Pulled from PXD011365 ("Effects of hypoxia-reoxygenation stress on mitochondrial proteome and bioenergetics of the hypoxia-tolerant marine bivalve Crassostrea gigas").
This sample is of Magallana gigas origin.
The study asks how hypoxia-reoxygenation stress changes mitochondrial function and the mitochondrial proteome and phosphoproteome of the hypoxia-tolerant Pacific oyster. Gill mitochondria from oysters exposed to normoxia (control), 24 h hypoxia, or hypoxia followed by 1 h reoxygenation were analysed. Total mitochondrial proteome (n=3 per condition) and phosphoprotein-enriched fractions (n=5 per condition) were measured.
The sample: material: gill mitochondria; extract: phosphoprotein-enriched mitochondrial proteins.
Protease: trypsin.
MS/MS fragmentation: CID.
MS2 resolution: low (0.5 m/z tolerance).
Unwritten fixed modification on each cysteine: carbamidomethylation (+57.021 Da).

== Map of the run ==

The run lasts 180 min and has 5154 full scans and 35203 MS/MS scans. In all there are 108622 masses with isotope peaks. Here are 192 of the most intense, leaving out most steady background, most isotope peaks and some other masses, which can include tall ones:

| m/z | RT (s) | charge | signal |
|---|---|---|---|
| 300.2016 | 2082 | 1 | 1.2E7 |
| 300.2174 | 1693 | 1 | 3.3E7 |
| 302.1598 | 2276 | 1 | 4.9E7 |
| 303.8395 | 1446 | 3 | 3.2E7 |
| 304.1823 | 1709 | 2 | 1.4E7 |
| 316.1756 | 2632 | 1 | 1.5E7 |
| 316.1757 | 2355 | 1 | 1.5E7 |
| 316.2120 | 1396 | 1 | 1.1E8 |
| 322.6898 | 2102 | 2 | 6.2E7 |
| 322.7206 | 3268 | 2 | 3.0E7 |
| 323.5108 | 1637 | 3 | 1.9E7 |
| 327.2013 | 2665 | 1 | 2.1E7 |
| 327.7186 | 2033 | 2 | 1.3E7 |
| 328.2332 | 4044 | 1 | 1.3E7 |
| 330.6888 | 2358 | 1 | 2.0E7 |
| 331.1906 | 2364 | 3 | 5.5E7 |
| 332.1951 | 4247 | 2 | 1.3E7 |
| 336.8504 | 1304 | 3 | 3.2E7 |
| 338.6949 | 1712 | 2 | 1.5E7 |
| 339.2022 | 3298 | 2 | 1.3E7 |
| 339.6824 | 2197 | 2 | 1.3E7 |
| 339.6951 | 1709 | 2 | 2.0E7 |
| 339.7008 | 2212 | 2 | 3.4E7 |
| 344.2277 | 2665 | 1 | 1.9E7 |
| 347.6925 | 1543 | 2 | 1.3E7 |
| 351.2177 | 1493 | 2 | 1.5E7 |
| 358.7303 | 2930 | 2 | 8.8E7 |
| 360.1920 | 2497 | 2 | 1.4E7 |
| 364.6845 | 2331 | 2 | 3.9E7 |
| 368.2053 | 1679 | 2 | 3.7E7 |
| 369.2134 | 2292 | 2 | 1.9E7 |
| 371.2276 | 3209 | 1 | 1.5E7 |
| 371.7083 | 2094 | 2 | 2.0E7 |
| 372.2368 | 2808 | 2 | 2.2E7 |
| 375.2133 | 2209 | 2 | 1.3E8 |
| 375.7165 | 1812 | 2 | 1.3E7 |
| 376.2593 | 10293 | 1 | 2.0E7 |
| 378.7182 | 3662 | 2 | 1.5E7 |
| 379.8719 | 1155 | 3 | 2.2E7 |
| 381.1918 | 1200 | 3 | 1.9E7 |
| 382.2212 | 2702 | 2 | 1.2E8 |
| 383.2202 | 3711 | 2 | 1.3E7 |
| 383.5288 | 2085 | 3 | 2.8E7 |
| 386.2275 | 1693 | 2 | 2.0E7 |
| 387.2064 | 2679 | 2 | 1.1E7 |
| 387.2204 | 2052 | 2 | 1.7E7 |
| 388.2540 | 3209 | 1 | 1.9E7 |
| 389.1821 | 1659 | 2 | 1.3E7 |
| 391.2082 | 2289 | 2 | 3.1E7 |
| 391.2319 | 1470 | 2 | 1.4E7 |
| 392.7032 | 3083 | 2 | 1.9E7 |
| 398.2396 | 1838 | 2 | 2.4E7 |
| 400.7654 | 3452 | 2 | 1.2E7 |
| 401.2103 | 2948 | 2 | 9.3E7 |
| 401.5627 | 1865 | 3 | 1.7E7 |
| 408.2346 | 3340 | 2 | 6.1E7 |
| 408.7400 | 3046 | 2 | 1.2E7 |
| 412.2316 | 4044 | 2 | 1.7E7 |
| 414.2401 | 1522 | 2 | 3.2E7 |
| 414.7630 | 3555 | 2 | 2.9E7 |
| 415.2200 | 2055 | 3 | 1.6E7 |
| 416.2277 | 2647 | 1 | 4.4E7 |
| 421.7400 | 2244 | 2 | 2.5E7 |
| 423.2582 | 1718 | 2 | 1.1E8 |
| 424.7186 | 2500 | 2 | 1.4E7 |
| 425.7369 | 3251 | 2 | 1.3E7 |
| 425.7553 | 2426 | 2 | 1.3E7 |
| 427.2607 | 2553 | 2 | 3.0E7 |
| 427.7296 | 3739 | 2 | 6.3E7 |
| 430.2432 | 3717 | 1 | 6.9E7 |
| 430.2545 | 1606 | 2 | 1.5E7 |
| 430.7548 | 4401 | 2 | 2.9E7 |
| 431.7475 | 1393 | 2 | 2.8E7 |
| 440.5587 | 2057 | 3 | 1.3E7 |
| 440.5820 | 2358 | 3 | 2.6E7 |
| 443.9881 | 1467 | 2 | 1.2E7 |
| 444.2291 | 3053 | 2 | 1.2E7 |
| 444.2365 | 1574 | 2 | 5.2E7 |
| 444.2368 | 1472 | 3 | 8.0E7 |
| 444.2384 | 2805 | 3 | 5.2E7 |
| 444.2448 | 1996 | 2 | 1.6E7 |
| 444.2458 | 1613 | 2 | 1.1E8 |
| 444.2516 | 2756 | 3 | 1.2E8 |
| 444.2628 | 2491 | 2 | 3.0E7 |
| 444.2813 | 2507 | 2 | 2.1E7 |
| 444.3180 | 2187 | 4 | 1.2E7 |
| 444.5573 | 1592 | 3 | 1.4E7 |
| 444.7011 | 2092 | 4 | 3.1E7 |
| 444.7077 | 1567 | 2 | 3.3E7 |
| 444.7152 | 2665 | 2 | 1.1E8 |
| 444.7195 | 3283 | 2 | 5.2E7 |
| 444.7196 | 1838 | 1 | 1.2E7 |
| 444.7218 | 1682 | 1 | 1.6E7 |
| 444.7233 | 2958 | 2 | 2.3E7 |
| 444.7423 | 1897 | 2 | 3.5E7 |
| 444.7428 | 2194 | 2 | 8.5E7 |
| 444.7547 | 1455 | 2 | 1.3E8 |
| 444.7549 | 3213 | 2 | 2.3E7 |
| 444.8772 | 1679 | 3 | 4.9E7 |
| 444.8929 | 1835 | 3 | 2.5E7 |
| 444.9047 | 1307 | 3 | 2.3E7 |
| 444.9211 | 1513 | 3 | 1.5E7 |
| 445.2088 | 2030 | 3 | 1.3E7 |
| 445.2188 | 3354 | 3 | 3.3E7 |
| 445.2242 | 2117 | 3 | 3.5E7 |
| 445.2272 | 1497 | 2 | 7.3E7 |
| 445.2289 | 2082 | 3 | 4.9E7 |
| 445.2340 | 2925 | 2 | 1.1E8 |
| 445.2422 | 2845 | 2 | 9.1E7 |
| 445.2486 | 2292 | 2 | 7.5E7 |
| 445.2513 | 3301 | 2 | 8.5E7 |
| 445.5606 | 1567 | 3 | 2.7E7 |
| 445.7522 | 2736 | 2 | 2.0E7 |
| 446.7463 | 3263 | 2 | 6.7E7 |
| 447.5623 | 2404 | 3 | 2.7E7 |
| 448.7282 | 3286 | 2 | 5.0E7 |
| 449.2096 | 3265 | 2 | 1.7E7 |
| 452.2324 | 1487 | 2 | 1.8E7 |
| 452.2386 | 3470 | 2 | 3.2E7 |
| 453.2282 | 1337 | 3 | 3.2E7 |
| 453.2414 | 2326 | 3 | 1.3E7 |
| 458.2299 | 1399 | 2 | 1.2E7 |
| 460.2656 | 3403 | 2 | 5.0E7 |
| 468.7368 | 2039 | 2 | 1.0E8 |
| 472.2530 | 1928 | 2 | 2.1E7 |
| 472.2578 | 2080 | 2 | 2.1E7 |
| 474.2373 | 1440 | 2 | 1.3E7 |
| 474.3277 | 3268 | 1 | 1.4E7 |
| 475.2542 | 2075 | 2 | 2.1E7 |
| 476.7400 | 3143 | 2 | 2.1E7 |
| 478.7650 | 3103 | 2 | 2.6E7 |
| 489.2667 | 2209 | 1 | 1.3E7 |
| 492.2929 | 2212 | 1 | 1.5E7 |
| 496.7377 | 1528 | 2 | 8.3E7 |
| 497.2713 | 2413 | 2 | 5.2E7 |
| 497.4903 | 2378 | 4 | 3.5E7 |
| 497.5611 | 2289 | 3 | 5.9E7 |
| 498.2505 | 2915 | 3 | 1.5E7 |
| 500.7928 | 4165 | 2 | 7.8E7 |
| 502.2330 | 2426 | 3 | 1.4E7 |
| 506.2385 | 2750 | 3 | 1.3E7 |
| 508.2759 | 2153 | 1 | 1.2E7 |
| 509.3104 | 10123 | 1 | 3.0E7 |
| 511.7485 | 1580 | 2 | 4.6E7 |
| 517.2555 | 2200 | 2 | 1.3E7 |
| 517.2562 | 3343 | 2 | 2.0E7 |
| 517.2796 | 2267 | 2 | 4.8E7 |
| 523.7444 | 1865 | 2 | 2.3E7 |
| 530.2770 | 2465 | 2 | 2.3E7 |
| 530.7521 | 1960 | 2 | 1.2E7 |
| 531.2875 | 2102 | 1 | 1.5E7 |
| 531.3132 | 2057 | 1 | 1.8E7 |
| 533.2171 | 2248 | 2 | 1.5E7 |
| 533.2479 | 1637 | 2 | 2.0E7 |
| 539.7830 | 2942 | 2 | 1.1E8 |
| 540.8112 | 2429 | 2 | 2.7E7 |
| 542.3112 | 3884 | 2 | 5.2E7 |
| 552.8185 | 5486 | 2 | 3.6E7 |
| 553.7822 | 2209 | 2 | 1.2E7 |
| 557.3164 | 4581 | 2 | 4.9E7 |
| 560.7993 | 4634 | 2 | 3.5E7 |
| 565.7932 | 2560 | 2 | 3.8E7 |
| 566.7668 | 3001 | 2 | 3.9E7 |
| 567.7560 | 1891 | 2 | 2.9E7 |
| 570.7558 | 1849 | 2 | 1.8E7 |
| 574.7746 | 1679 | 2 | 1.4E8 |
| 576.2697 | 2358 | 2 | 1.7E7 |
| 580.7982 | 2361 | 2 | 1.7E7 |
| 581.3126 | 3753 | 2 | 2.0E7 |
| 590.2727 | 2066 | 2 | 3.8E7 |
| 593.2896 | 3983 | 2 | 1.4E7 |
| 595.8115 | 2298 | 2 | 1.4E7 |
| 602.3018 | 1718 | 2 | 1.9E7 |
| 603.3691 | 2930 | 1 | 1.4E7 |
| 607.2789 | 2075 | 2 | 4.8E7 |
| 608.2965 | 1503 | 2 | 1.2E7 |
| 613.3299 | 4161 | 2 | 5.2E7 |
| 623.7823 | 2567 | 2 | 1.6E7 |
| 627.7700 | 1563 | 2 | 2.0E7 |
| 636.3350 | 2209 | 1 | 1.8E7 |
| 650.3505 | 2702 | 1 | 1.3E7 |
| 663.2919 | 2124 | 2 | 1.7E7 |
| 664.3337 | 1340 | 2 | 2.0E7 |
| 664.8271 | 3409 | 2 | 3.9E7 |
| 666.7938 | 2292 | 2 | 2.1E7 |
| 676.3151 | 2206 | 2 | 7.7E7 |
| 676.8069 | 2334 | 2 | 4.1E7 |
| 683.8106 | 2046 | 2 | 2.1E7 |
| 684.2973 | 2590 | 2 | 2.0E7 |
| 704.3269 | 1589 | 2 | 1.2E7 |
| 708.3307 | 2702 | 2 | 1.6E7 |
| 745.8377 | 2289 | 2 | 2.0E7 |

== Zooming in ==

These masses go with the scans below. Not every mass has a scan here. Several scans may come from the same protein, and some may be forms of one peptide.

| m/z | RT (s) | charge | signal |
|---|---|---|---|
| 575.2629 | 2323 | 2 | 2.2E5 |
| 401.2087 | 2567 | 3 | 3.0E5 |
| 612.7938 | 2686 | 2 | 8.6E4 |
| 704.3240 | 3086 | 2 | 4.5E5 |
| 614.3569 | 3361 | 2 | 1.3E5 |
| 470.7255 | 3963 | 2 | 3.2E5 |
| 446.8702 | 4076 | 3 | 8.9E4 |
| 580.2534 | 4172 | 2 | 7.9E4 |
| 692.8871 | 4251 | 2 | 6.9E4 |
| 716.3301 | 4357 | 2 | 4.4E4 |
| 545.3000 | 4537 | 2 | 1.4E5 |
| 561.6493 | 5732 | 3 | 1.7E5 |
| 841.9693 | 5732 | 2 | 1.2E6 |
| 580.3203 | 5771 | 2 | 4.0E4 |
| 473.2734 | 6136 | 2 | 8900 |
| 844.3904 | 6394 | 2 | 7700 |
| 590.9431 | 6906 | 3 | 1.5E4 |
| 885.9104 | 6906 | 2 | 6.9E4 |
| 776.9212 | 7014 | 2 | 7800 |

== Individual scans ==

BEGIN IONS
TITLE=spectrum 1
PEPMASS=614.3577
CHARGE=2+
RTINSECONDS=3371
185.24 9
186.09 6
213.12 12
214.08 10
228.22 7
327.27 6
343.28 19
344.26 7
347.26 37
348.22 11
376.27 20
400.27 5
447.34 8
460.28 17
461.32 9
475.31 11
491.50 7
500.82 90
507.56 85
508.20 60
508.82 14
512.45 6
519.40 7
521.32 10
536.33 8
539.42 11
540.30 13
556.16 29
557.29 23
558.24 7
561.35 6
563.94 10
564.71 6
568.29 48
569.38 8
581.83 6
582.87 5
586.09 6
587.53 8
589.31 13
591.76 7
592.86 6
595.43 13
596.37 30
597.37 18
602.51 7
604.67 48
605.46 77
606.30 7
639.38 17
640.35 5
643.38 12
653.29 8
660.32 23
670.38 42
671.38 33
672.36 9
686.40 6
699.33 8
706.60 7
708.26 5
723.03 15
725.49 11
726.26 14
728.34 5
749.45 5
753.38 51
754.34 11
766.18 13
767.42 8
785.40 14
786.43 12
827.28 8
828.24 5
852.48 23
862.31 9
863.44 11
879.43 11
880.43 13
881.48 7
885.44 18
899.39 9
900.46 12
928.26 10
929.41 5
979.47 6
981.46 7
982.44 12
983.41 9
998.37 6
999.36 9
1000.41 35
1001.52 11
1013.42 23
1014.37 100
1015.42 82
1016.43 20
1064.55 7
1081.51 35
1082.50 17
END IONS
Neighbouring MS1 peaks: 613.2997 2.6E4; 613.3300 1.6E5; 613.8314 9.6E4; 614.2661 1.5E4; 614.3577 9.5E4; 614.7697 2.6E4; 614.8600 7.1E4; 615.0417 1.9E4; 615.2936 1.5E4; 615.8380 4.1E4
Likeliest peptide: VIYVNAPQPVK (prob. 99%)
What each peak is: 343.28 = y3+, 568.29 = y5+, 639.38 = y6+, 753.38 = y7+, 852.48 = y8+, 508.20 = y9++, 213.12 = b2+, 376.27 = b3+, 475.31 = b4+, 589.31 = b5+, 660.32 = b6+, 885.44 = b8+, 982.44 = b9+, 1081.51 = b10+, 228.22 = y2-H2O+, 643.38 = b6-NH3+, 1064.55 = b10-NH3+, 447.34 = a4+, 561.35 = a5+, 605.46 = parent-H2O++, 569.38 = y5+ 13C, 640.35 = y6+ 13C, 754.34 = y7+ 13C, 983.41 = b9+ 13C, 1082.50 = b10+ 13C

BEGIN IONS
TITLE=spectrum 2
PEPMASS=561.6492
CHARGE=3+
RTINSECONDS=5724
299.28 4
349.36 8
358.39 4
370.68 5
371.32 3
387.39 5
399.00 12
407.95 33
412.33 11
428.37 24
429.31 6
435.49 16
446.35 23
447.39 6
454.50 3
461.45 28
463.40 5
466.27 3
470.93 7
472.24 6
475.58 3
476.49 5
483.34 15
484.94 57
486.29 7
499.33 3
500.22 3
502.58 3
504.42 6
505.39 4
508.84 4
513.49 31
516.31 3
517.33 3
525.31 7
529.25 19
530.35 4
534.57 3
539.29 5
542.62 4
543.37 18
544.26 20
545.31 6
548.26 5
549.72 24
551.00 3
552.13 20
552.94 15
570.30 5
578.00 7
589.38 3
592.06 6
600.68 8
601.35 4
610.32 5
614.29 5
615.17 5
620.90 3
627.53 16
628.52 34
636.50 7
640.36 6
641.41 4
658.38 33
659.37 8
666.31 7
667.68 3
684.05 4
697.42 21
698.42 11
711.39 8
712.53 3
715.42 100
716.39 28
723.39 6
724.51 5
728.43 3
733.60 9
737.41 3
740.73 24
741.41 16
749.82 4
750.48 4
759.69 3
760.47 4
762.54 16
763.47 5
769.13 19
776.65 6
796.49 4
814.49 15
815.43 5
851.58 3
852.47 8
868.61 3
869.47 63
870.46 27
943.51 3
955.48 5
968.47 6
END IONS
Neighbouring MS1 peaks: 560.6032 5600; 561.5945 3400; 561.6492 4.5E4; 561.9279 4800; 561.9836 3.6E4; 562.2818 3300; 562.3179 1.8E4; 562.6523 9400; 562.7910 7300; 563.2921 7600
Likeliest peptide: IANLASGLEVGETPIAK (prob. 99%)
What each peak is: 428.37 = y4+, 529.25 = y5+, 658.38 = y6+, 715.42 = y7+, 814.49 = y8+, 407.95 = y8++, 943.51 = y9+, 299.28 = b3+, 412.33 = b4+, 483.34 = b5+, 570.30 = b6+, 869.47 = b9+, 435.49 = b9++, 968.47 = b10+, 484.94 = b10++, 513.49 = b11++, 628.52 = b13++, 733.60 = b15++, 769.13 = b16++, 697.42 = y7-H2O+, 627.53 = b7+ or y13-H2O++, 429.31 = y4+ 13C, 530.35 = y5+ 13C, 659.37 = y6+ 13C, 698.42 = y7-H2O+ 13C, 716.39 = y7+ 13C, 815.43 = y8+ 13C, 870.46 = b9+ 13C

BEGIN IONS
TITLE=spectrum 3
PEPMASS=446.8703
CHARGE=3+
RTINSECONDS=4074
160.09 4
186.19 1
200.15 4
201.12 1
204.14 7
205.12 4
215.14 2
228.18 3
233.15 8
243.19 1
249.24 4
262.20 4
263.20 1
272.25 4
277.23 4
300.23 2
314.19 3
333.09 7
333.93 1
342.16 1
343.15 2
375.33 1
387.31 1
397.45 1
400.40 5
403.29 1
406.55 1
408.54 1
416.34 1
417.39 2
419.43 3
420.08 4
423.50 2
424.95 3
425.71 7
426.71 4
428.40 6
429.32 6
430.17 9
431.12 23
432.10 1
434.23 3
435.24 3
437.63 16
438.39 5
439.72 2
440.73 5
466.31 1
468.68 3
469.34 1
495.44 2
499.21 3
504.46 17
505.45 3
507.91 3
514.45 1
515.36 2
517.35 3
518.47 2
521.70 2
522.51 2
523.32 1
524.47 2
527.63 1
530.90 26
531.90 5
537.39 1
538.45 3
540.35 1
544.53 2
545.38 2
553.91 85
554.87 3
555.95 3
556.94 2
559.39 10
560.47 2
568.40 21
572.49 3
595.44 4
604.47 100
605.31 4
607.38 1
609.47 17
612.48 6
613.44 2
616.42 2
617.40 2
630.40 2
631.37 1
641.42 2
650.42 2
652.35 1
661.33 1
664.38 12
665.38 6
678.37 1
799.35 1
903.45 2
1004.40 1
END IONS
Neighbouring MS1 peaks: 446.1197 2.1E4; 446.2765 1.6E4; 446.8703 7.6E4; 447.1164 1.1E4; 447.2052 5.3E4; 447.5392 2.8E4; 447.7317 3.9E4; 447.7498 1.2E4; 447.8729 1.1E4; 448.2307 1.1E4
Likeliest peptide: MTVAHM[+15.9949]WFDGK (prob. 99%)
What each peak is: 204.14 = y2+, 400.40 = y6++, 468.68 = y7++, 504.46 = y8++, 553.91 = y9++, 604.47 = y10++, 233.15 = b2+, 437.63 = b7++, 568.40 = b9++, 215.14 = b2-H2O+, 314.19 = b3-H2O+, 559.39 = b9-H2O++

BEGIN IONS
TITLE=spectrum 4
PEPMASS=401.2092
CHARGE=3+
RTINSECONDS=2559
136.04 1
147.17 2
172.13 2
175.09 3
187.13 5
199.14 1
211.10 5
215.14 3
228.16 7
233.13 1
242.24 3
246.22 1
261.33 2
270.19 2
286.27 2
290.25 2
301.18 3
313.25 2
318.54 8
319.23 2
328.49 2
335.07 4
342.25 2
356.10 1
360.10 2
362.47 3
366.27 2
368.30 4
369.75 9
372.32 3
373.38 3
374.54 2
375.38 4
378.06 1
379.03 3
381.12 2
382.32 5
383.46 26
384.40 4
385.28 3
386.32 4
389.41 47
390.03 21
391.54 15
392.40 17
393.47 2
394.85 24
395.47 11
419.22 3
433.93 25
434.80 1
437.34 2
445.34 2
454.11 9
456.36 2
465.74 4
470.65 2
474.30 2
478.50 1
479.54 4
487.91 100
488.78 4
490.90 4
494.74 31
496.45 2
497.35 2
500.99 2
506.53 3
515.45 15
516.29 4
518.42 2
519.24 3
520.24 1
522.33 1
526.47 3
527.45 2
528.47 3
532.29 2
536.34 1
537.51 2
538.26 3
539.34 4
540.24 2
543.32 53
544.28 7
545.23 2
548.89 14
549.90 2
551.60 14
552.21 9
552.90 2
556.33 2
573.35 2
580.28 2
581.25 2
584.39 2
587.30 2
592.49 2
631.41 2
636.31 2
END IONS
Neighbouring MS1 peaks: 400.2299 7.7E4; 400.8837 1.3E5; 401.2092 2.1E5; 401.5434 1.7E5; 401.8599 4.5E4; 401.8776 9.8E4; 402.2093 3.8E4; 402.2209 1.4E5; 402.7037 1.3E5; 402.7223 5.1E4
Likeliest peptide: not identified

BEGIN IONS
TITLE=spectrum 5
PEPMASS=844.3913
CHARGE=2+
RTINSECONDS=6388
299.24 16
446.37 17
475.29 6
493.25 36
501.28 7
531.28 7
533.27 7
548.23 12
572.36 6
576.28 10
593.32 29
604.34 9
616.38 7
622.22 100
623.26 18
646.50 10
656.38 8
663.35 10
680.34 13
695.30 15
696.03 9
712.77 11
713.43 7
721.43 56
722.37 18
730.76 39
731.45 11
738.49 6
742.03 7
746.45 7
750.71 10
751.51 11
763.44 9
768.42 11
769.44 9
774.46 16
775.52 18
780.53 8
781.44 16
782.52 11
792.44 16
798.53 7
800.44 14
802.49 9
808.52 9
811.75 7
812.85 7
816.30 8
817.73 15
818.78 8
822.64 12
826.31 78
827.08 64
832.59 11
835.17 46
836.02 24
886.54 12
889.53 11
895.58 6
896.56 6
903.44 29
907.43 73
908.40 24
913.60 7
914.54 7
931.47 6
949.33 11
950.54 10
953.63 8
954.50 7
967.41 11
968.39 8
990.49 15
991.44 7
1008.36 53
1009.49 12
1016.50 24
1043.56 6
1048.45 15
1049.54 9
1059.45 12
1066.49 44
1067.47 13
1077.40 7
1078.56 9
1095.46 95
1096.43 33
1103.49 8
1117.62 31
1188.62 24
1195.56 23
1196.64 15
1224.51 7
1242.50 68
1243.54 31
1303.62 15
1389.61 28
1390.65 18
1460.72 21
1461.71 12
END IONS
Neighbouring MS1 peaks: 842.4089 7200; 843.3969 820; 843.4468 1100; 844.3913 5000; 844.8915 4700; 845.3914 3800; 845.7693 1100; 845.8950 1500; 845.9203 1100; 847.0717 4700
Likeliest peptide: NIAFFSTN[+0.9840]AVEGTCR (prob. 99%)
What each peak is: 493.25 = y4+, 622.22 = y5+, 721.43 = y6+, 792.44 = y7+, 907.43 = y8+, 1008.36 = y9+, 1095.46 = y10+, 548.23 = y10++, 1242.50 = y11+, 1389.61 = y12+, 695.30 = y12++, 1460.72 = y13+, 730.76 = y13++, 299.24 = b3+, 446.37 = b4+, 593.32 = b5+, 680.34 = b6+, 781.44 = b7+, 896.56 = b8+, 967.41 = b9+, 1066.49 = b10+, 1195.56 = b11+, 475.29 = y4-H2O+, 1077.40 = y10-H2O+, 1224.51 = y11-H2O+, 576.28 = b5-NH3+, 663.35 = b6-NH3+, 763.44 = b7-H2O+, 1048.45 = b10-H2O+, 835.17 = parent-H2O++, 623.26 = y5+ 13C, 722.37 = y6+ 13C, 908.40 = y8+ 13C, 968.39 = b9+ 13C, 1009.49 = y9+ 13C, 1049.54 = b10-H2O+ 13C, 1067.47 = b10+ 13C, 1096.43 = y10+ 13C, 1196.64 = b11+ 13C, 1243.54 = y11+ 13C, 1390.65 = y12+ 13C, 1461.71 = y13+ 13C

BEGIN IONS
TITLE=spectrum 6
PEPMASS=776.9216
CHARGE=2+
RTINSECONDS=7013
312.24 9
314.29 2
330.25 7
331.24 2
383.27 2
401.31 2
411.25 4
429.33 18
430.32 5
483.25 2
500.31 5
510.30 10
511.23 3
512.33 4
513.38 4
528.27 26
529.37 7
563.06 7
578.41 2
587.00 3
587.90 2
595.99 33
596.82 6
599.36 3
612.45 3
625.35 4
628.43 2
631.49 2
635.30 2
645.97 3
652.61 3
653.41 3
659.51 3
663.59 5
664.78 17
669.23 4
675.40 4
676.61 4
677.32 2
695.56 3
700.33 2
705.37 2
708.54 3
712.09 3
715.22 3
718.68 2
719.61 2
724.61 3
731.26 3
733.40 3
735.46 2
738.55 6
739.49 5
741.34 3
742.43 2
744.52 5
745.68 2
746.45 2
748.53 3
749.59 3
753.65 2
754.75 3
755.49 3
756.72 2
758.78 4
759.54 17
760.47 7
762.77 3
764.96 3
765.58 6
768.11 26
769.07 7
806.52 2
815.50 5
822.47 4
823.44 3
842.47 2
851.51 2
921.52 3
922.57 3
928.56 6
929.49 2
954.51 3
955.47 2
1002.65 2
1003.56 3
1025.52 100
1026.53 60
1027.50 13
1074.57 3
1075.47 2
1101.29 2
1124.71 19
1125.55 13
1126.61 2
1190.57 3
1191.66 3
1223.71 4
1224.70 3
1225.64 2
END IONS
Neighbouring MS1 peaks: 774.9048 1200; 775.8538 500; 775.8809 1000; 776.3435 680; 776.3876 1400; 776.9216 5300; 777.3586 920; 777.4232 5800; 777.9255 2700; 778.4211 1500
Likeliest peptide: DTIVVPYGGYSIIR (prob. 99%)
What each peak is: 708.54 = y6+, 765.58 = y7+, 928.56 = y8+, 1025.52 = y9+, 1124.71 = y10+, 1223.71 = y11+, 330.25 = b3+, 429.33 = b4+, 528.27 = b5+, 625.35 = b6+, 312.24 = b3-H2O+, 411.25 = b4-H2O+, 510.30 = b5-H2O+, 768.11 = parent-H2O++, 430.32 = b4+ 13C, 511.23 = b5-H2O+ 13C, 529.37 = b5+ 13C, 929.49 = y8+ 13C, 1026.53 = y9+ 13C, 1125.55 = y10+ 13C, 1224.70 = y11+ 13C

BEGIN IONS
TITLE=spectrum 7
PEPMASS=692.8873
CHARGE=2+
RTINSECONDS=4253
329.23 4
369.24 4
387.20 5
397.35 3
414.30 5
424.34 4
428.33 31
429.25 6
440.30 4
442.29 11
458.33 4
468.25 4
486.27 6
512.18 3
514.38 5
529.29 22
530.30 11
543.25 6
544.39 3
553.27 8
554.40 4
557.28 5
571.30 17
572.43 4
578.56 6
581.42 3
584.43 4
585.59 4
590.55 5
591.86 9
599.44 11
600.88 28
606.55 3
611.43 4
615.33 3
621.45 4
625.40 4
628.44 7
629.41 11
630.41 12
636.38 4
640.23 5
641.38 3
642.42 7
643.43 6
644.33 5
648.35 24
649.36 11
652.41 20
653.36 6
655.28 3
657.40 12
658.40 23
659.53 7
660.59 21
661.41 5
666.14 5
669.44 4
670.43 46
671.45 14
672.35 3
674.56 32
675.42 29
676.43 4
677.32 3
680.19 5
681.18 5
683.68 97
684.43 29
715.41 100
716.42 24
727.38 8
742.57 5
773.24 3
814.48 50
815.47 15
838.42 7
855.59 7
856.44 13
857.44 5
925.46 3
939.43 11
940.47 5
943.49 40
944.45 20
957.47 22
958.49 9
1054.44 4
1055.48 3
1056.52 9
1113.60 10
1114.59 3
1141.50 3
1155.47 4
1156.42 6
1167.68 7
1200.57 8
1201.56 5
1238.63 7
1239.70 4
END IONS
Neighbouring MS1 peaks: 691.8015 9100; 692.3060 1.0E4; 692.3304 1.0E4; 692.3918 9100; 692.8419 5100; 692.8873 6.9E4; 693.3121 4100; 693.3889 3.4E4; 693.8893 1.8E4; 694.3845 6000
Compared with scan 2, the neutral mass is about 298.17 Da lighter. Recurring here: that scan's y4+, y5+, y6+, y7+, y8+ and y9+. Shifted by that mass: that scan's b9+ to 571.30 (b6+ here), b10+ to 670.43 (b7+ here).
Likeliest peptide: LASGLEVGETPIAK (prob. 99%)
What each peak is: 428.33 = y4+, 529.29 = y5+, 658.40 = y6+, 715.41 = y7+, 814.48 = y8+, 943.49 = y9+, 1056.52 = y10+, 1113.60 = y11+, 1200.57 = y12+, 600.88 = y12++, 329.23 = b4+, 442.29 = b5+, 571.30 = b6+, 670.43 = b7+, 727.38 = b8+, 856.44 = b9+, 957.47 = b10+, 1167.68 = b12+, 1238.63 = b13+, 925.46 = y9-H2O+, 591.86 = y12-H2O++, 424.34 = b5-H2O+, 553.27 = b6-H2O+, 652.41 = b7-H2O+, 838.42 = b9-H2O+, 939.43 = b10-H2O+, 414.30 = a5+, 543.25 = a6+, 642.42 = a7+, 683.68 = parent-H2O++, 429.25 = y4+ 13C, 572.43 = b6+ 13C, 653.36 = b7-H2O+ 13C, 659.53 = y6+ 13C, 671.45 = b7+ 13C, 716.42 = y7+ 13C, 815.47 = y8+ 13C, 857.44 = b9+ 13C, 940.47 = b10-H2O+ 13C, 944.45 = y9+ 13C, 958.49 = b10+ 13C, 1114.59 = y11+ 13C, 1201.56 = y12+ 13C, 1239.70 = b13+ 13C

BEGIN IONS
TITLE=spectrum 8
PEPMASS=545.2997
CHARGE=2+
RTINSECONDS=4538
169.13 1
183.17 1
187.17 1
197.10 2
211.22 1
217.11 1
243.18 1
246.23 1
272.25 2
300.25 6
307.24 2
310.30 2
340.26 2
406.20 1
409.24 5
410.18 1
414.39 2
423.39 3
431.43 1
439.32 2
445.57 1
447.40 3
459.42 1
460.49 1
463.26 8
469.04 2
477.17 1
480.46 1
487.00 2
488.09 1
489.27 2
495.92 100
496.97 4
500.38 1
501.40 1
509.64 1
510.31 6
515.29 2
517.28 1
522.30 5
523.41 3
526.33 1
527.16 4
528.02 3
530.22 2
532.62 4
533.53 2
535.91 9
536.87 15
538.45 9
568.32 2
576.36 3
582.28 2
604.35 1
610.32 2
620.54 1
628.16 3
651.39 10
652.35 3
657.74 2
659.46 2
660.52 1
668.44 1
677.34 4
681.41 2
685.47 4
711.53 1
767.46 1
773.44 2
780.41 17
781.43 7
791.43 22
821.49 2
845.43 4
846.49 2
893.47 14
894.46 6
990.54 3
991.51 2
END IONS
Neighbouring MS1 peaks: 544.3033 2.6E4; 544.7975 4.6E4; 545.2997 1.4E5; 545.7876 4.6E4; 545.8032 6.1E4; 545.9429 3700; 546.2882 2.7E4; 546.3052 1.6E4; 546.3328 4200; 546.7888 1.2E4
Likeliest peptide: VPIEELYAR (prob. 99%)
What each peak is: 409.24 = y3+, 522.30 = y4+, 651.39 = y5+, 780.41 = y6+, 893.47 = y7+, 447.40 = y7++, 990.54 = y8+, 495.92 = y8++, 197.10 = b2+, 439.32 = b4+, 681.41 = b6+, 410.18 = y3+ 13C, 652.35 = y5+ 13C, 781.43 = y6+ 13C, 894.46 = y7+ 13C, 991.51 = y8+ 13C

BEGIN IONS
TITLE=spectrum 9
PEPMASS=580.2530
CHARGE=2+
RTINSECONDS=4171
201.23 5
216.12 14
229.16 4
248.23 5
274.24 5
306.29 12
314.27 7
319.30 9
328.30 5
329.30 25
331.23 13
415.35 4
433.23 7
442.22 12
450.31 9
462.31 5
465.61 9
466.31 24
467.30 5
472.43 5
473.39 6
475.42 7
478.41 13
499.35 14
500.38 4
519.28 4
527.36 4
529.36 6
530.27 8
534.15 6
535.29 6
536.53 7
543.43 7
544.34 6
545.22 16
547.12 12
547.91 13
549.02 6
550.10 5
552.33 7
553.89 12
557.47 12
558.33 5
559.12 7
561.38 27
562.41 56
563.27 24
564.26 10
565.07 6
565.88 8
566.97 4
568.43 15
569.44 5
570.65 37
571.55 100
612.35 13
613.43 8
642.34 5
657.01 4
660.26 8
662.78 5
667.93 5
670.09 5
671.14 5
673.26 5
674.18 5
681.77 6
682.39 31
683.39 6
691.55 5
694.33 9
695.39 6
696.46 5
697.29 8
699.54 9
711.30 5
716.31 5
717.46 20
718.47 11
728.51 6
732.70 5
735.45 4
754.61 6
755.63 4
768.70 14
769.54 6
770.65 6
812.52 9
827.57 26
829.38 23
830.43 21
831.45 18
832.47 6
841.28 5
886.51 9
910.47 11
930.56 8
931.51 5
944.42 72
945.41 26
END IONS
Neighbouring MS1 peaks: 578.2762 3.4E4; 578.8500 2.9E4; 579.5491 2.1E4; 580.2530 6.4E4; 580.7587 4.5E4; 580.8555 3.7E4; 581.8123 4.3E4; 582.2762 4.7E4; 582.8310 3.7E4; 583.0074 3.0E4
Likeliest peptide: SQDFTDFGSR (prob. 95%)
What each peak is: 319.30 = y3+, 466.31 = y4+, 682.39 = y6+, 829.38 = y7+, 944.42 = y8+, 216.12 = b2+, 331.23 = b3+, 694.33 = b6+, 561.38 = b5-H2O+, 450.31 = a4+, 571.55 = parent-H2O++, 467.30 = y4+ 13C, 683.39 = y6+ 13C, 945.41 = y8+ 13C

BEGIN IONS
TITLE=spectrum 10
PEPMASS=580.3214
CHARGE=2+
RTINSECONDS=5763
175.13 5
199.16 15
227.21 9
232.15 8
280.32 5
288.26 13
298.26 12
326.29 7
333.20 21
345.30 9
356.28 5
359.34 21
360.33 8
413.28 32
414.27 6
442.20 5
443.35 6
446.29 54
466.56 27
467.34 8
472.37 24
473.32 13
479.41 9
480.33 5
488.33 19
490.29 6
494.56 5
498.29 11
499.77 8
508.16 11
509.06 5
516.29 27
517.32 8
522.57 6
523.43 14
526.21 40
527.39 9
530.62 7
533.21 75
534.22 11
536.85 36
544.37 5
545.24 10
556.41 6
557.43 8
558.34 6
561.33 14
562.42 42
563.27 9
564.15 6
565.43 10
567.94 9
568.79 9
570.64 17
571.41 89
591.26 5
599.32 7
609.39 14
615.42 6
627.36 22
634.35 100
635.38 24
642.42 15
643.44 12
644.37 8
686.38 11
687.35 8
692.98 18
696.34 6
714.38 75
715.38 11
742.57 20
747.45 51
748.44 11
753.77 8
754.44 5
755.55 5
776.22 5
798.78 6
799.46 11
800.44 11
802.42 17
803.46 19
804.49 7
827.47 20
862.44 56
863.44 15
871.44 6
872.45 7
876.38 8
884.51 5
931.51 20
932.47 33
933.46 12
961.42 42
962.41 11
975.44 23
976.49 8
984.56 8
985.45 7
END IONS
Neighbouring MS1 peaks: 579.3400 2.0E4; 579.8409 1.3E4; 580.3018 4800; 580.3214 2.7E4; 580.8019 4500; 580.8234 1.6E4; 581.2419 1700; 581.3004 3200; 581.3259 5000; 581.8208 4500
Likeliest peptide: SPLDLTSTLGR (prob. 99%)
What each peak is: 175.13 = y1+, 232.15 = y2+, 345.30 = y3+, 446.29 = y4+, 533.21 = y5+, 634.35 = y6+, 747.45 = y7+, 862.44 = y8+, 975.44 = y9+, 488.33 = y9++, 536.85 = y10++, 298.26 = b3+, 413.28 = b4+, 526.21 = b5+, 627.36 = b6+, 714.38 = b7+, 516.29 = y5-NH3+, 609.39 = b6-H2O+, 696.34 = b7-H2O+, 599.32 = a6+, 571.41 = parent-H2O++, 414.27 = b4+ 13C, 517.32 = y5-NH3+ 13C, 527.39 = b5+ 13C, 534.22 = y5+ 13C, 635.38 = y6+ 13C, 715.38 = b7+ 13C, 748.44 = y7+ 13C, 863.44 = y8+ 13C, 976.49 = y9+ 13C

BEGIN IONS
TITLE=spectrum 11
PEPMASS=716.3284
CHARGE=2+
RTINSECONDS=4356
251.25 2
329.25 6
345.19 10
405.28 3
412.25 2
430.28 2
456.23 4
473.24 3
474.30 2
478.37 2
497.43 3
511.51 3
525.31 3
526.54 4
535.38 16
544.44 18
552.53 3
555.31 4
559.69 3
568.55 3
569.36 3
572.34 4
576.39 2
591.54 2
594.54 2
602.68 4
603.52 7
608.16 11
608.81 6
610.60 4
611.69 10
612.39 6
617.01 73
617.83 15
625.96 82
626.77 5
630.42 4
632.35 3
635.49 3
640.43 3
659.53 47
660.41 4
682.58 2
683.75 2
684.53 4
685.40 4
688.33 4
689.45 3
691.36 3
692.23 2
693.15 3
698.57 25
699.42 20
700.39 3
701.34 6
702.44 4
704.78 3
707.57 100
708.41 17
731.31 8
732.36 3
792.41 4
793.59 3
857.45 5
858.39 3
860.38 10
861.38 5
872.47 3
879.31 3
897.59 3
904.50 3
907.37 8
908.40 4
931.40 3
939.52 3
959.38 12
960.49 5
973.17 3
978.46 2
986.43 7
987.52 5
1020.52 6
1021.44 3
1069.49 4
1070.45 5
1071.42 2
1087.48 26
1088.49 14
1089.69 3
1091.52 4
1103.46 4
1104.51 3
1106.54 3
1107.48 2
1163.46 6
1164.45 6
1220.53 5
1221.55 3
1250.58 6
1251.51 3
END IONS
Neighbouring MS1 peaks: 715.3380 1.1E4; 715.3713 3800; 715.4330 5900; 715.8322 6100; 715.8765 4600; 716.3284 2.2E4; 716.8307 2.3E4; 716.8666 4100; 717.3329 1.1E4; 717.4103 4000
Likeliest peptide: NPGGFVERETYY (prob. 99%)
What each peak is: 345.19 = y2+, 731.31 = y5+, 860.38 = y6+, 959.38 = y7+, 1106.54 = y8+, 1163.46 = y9+, 1220.53 = y10+, 659.53 = y11++, 473.24 = b5+, 572.34 = b6+, 701.34 = b7+, 857.45 = b8+, 986.43 = b9+, 1087.48 = b10+, 544.44 = b10++, 1250.58 = b11+, 625.96 = b11++, 456.23 = b5-NH3+, 555.31 = b6-NH3+, 1069.49 = b10-H2O+, 1070.45 = b10-NH3+, 535.38 = b10-H2O++, 617.01 = b11-H2O++, 707.57 = parent-H2O++, 732.36 = y5+ 13C, 858.39 = b8+ 13C, 861.38 = y6+ 13C, 960.49 = y7+ 13C, 987.52 = b9+ 13C, 1071.42 = b10-NH3+ 13C, 1107.48 = y8+ 13C, 1221.55 = y10+ 13C, 1251.51 = b11+ 13C

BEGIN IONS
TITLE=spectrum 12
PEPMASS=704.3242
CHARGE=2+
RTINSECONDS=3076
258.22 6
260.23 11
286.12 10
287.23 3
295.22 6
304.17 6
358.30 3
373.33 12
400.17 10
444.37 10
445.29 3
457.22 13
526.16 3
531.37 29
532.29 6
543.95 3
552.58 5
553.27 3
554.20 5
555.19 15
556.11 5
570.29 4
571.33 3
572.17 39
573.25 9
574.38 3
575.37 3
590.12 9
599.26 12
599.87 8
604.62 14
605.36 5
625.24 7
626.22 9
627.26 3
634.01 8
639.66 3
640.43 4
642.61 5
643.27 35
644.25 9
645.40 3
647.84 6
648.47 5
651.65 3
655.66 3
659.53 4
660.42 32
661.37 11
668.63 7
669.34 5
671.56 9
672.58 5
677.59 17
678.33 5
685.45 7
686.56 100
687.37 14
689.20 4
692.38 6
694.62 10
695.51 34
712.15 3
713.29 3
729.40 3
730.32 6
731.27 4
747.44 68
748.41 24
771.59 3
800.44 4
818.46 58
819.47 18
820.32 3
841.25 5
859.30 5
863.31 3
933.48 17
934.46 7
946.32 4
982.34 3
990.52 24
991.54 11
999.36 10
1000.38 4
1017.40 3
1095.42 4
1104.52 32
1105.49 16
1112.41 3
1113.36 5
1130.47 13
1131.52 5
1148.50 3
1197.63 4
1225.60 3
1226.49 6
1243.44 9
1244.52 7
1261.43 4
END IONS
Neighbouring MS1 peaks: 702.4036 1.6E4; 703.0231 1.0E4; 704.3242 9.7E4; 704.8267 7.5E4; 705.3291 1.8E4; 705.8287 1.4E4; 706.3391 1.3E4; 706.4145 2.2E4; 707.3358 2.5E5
Likeliest peptide: E[+14.0157]CNGDASESALLK (prob. 90%)
What each peak is: 260.23 = y2+, 373.33 = y3+, 444.37 = y4+, 531.37 = y5+, 660.42 = y6+, 747.44 = y7+, 818.46 = y8+, 933.48 = y9+, 990.52 = y10+, 1104.52 = y11+, 304.17 = b2+, 590.12 = b5+, 1148.50 = b11+, 729.40 = y7-H2O+, 800.44 = y8-H2O+, 286.12 = b2-H2O+, 400.17 = b3-H2O+, 457.22 = b4-H2O+, 572.17 = b5-H2O+, 643.27 = b6-H2O+, 859.30 = b8-H2O+, 946.32 = b9-H2O+, 1017.40 = b10-H2O+, 1130.47 = b11-H2O+, 1243.44 = b12-H2O+, 695.51 = parent-H2O++, 445.29 = y4+ 13C, 532.29 = y5+ 13C, 661.37 = y6+ 13C, 748.41 = y7+ 13C, 819.47 = y8+ 13C, 934.46 = y9+ 13C, 991.54 = y10+ 13C, 1105.49 = y11+ 13C

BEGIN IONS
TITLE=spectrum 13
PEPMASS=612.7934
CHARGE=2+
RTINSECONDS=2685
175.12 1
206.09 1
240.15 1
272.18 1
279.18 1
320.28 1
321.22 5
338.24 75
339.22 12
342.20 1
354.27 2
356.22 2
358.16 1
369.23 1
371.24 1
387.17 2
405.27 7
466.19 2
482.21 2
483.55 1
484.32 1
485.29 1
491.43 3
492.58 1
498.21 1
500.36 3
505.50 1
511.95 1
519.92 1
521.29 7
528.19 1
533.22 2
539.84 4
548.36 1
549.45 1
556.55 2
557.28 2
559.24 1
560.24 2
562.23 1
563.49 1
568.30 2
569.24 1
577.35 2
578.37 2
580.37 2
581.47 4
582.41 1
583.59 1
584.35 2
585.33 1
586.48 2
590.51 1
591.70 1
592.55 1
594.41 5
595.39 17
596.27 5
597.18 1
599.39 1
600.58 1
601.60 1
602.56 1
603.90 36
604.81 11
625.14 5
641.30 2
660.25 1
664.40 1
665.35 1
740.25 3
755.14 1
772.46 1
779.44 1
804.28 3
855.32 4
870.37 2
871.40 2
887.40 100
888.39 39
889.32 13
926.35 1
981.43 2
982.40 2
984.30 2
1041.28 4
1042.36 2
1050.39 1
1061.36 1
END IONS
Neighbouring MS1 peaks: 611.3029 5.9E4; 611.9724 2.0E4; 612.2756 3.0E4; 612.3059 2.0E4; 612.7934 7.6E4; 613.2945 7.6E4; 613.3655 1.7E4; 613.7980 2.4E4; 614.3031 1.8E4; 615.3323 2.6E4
Likeliest peptide: unknown

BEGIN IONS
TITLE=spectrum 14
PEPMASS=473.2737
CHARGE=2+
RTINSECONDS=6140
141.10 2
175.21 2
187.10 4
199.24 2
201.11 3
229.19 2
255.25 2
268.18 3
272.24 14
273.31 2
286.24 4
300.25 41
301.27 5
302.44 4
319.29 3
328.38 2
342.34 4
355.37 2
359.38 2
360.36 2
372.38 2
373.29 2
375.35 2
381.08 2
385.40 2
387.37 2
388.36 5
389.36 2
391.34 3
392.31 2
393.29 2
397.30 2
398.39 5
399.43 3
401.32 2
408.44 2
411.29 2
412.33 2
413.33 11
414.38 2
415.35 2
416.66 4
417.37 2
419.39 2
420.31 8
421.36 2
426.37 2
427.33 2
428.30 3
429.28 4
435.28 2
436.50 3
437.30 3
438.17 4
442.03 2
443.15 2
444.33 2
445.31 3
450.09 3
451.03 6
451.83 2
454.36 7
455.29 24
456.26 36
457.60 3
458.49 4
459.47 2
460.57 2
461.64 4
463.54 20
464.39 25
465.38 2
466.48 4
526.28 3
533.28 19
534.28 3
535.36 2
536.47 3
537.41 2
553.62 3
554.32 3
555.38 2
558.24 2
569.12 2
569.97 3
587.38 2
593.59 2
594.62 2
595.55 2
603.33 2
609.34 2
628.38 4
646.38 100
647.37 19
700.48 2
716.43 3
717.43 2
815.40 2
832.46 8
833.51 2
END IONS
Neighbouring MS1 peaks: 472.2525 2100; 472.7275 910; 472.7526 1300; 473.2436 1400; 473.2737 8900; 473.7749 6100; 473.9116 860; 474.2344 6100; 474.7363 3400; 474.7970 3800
Likeliest peptide: IWILTGDK (prob. 80%)
What each peak is: 319.29 = y3+, 420.31 = y4+, 533.28 = y5+, 646.38 = y6+, 832.46 = y7+, 300.25 = b2+, 413.33 = b3+, 526.28 = b4+, 628.38 = y6-H2O+, 272.24 = a2+, 464.39 = parent-H2O++, 414.38 = b3+ 13C, 421.36 = y4+ 13C, 534.28 = y5+ 13C, 647.37 = y6+ 13C, 833.51 = y7+ 13C

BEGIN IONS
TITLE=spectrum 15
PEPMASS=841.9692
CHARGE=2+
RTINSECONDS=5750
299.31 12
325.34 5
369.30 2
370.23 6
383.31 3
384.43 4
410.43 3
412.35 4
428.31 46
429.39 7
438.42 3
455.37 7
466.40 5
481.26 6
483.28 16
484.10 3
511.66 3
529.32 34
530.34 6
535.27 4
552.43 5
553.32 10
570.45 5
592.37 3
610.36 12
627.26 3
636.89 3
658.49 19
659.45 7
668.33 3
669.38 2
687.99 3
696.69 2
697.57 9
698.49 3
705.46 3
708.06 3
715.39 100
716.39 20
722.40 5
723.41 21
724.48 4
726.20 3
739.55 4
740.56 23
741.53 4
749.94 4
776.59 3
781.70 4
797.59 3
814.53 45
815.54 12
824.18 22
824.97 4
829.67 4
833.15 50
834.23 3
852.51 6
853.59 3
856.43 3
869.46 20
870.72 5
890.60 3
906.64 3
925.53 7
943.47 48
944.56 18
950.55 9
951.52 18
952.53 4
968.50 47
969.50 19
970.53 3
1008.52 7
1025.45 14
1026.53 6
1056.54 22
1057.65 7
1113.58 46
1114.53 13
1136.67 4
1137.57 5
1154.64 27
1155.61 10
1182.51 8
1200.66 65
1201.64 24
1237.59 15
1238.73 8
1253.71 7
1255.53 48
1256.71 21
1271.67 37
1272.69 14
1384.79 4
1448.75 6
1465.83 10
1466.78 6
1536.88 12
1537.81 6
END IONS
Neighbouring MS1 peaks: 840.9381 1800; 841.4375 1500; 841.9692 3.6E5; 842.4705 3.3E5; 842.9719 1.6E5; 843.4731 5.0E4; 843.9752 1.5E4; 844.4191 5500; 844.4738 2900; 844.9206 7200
Same neutral mass as scan 2, in a different charge state and at about the same time. The peaks in common include scan 2's b9+, b10+, y4+, y5+, y6+, y7+, y8+ and y9+.
Likeliest peptide: IANLASGLEVGETPIAK (prob. 99%)
What each peak is: 428.31 = y4+, 529.32 = y5+, 658.49 = y6+, 715.39 = y7+, 814.53 = y8+, 943.47 = y9+, 1056.54 = y10+, 1113.58 = y11+, 1200.66 = y12+, 1271.67 = y13+, 1384.79 = y14+, 749.94 = y15++, 299.31 = b3+, 412.35 = b4+, 483.28 = b5+, 570.45 = b6+, 627.26 = b7+, 740.56 = b8+, 869.46 = b9+, 968.50 = b10+, 1025.45 = b11+, 1154.64 = b12+, 1255.53 = b13+, 1465.83 = b15+, 1536.88 = b16+, 925.53 = y9-H2O+, 1253.71 = y13-H2O+, 466.40 = b5-NH3+, 552.43 = b6-H2O+, 553.32 = b6-NH3+, 610.36 = b7-NH3+, 722.40 = b8-H2O+, 723.41 = b8-NH3+, 852.51 = b9-NH3+, 950.55 = b10-H2O+, 951.52 = b10-NH3+, 1008.52 = b11-NH3+, 1136.67 = b12-H2O+, 1137.57 = b12-NH3+, 1237.59 = b13-H2O+, 1448.75 = b15-NH3+, 455.37 = a5+, 833.15 = parent-H2O++, 429.39 = y4+ 13C, 484.10 = b5+ 13C, 530.34 = y5+ 13C, 659.45 = y6+ 13C, 716.39 = y7+ 13C, 724.48 = b8-NH3+ 13C, 741.53 = b8+ 13C, 815.54 = y8+ 13C, 853.59 = b9-NH3+ 13C, 944.56 = y9+ 13C, 952.53 = b10-NH3+ 13C, 969.50 = b10+ 13C, 1026.53 = b11+ 13C, 1057.65 = y10+ 13C, 1114.53 = y11+ 13C, 1155.61 = b12+ 13C, 1201.64 = y12+ 13C, 1256.71 = b13+ 13C, 1272.69 = y13+ 13C, 1466.78 = b15+ 13C, 1537.81 = b16+ 13C

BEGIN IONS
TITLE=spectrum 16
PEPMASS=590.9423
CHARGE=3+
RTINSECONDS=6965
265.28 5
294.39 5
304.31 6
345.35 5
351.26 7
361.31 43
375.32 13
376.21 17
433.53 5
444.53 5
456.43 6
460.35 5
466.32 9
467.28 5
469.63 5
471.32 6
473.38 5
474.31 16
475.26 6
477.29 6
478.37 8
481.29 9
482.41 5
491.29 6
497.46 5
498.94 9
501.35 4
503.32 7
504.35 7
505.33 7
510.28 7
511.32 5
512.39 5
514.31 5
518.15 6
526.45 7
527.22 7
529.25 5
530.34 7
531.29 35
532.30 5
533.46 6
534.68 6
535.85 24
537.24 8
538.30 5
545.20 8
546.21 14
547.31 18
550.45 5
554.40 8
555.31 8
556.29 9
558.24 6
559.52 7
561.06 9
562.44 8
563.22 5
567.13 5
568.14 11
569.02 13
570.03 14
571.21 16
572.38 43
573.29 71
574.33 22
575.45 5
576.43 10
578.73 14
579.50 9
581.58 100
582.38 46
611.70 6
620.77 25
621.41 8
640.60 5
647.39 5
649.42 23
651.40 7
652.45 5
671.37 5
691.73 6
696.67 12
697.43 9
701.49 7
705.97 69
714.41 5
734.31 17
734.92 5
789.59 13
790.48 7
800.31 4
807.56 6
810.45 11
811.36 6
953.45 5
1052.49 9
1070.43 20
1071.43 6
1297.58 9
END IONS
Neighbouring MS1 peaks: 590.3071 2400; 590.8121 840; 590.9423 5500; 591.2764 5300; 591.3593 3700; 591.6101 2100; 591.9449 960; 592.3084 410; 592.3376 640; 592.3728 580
Likeliest peptide: EAFNNAYMELGGLGER (prob. 99%)
What each peak is: 304.31 = y2+, 361.31 = y3+, 474.31 = y4+, 531.29 = y5+, 701.49 = y7+, 481.29 = y9++, 576.43 = b5+, 647.39 = b6+, 810.45 = b7+, 1070.43 = b9+, 535.85 = b9++, 620.77 = b11++, 1297.58 = b12+, 649.42 = b12++, 705.97 = b13++, 734.31 = b14++, 571.21 = y6-NH3+, 558.24 = b5-H2O+, 1052.49 = b9-H2O+, 475.26 = y4+ 13C, 532.30 = y5+ 13C, 811.36 = b7+ 13C, 1071.43 = b9+ 13C

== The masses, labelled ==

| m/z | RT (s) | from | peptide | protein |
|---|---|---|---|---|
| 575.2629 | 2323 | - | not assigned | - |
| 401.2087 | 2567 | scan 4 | not assigned | - |
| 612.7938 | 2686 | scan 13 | not assigned | - |
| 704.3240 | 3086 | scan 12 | E[+14.0157]CNGDASESALLK | Sodium/potassium-transporting ATPase subunit alpha (K1R0L4) |
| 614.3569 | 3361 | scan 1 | VIYVNAPQPVK | Phospholipid-transporting ATPase (A0A8W8KR42) |
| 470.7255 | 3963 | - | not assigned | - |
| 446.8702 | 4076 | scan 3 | MTVAHM[+15.9949]WFDGK | Sodium/potassium-transporting ATPase subunit alpha (K1R0L4) |
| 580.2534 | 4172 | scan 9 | SQDFTDFGSR | Phospholipid-transporting ATPase (A0A8W8KR42) |
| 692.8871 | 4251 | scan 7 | LASGLEVGETPIAK | Sodium/potassium-transporting ATPase subunit alpha (K1R0L4) |
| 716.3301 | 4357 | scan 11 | NPGGFVERETYY | Sodium/potassium-transporting ATPase subunit alpha (K1R0L4) |
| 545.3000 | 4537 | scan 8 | VPIEELYAR | Sodium/potassium-transporting ATPase subunit alpha (K1R0L4) |
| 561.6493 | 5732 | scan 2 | IANLASGLEVGETPIAK | Sodium/potassium-transporting ATPase subunit alpha (K1R0L4) |
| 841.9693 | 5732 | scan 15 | IANLASGLEVGETPIAK | Sodium/potassium-transporting ATPase subunit alpha (K1R0L4) |
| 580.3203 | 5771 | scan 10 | SPLDLTSTLGR | Ankyrin repeat domain-containing protein 45 (A0A8W8LD79) |
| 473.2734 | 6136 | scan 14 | IWILTGDK (uncertain) | Phospholipid-transporting ATPase (A0A8W8KR42), if the peptide is right |
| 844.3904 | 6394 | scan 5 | NIAFFSTN[+0.9840]AVEGTCR | Sodium/potassium-transporting ATPase subunit alpha (K1R0L4) |
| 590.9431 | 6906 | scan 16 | EAFNNAYMELGGLGER | Sodium/potassium-transporting ATPase subunit alpha (K1R0L4) |
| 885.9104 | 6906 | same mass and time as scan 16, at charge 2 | EAFNNAYMELGGLGER | Sodium/potassium-transporting ATPase subunit alpha (K1R0L4) |
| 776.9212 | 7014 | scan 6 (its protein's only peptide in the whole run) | DTIVVPYGGYSIIR | MH2 domain-containing protein (A0A8W8P4G1) (rests on one peptide) |

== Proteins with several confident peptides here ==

- Scans 1 and 9: 2 peptides of Phospholipid-transporting ATPase (A0A8W8KR42, Magallana gigas). These scans cover residues 5-14 and 40-50 of its 1190 residues. Scan 14 may belong here too.
- Scans 2, 3, 5, 7, 8, 11, 12, 15 and 16: 8 peptides of Sodium/potassium-transporting ATPase subunit alpha (CGI_10005591, K1R0L4, Magallana gigas). These scans cover residues 90-98, 285-299, 314-330, 430-440, 490-502, 562-577 and 1039-1050 of its 1050 residues.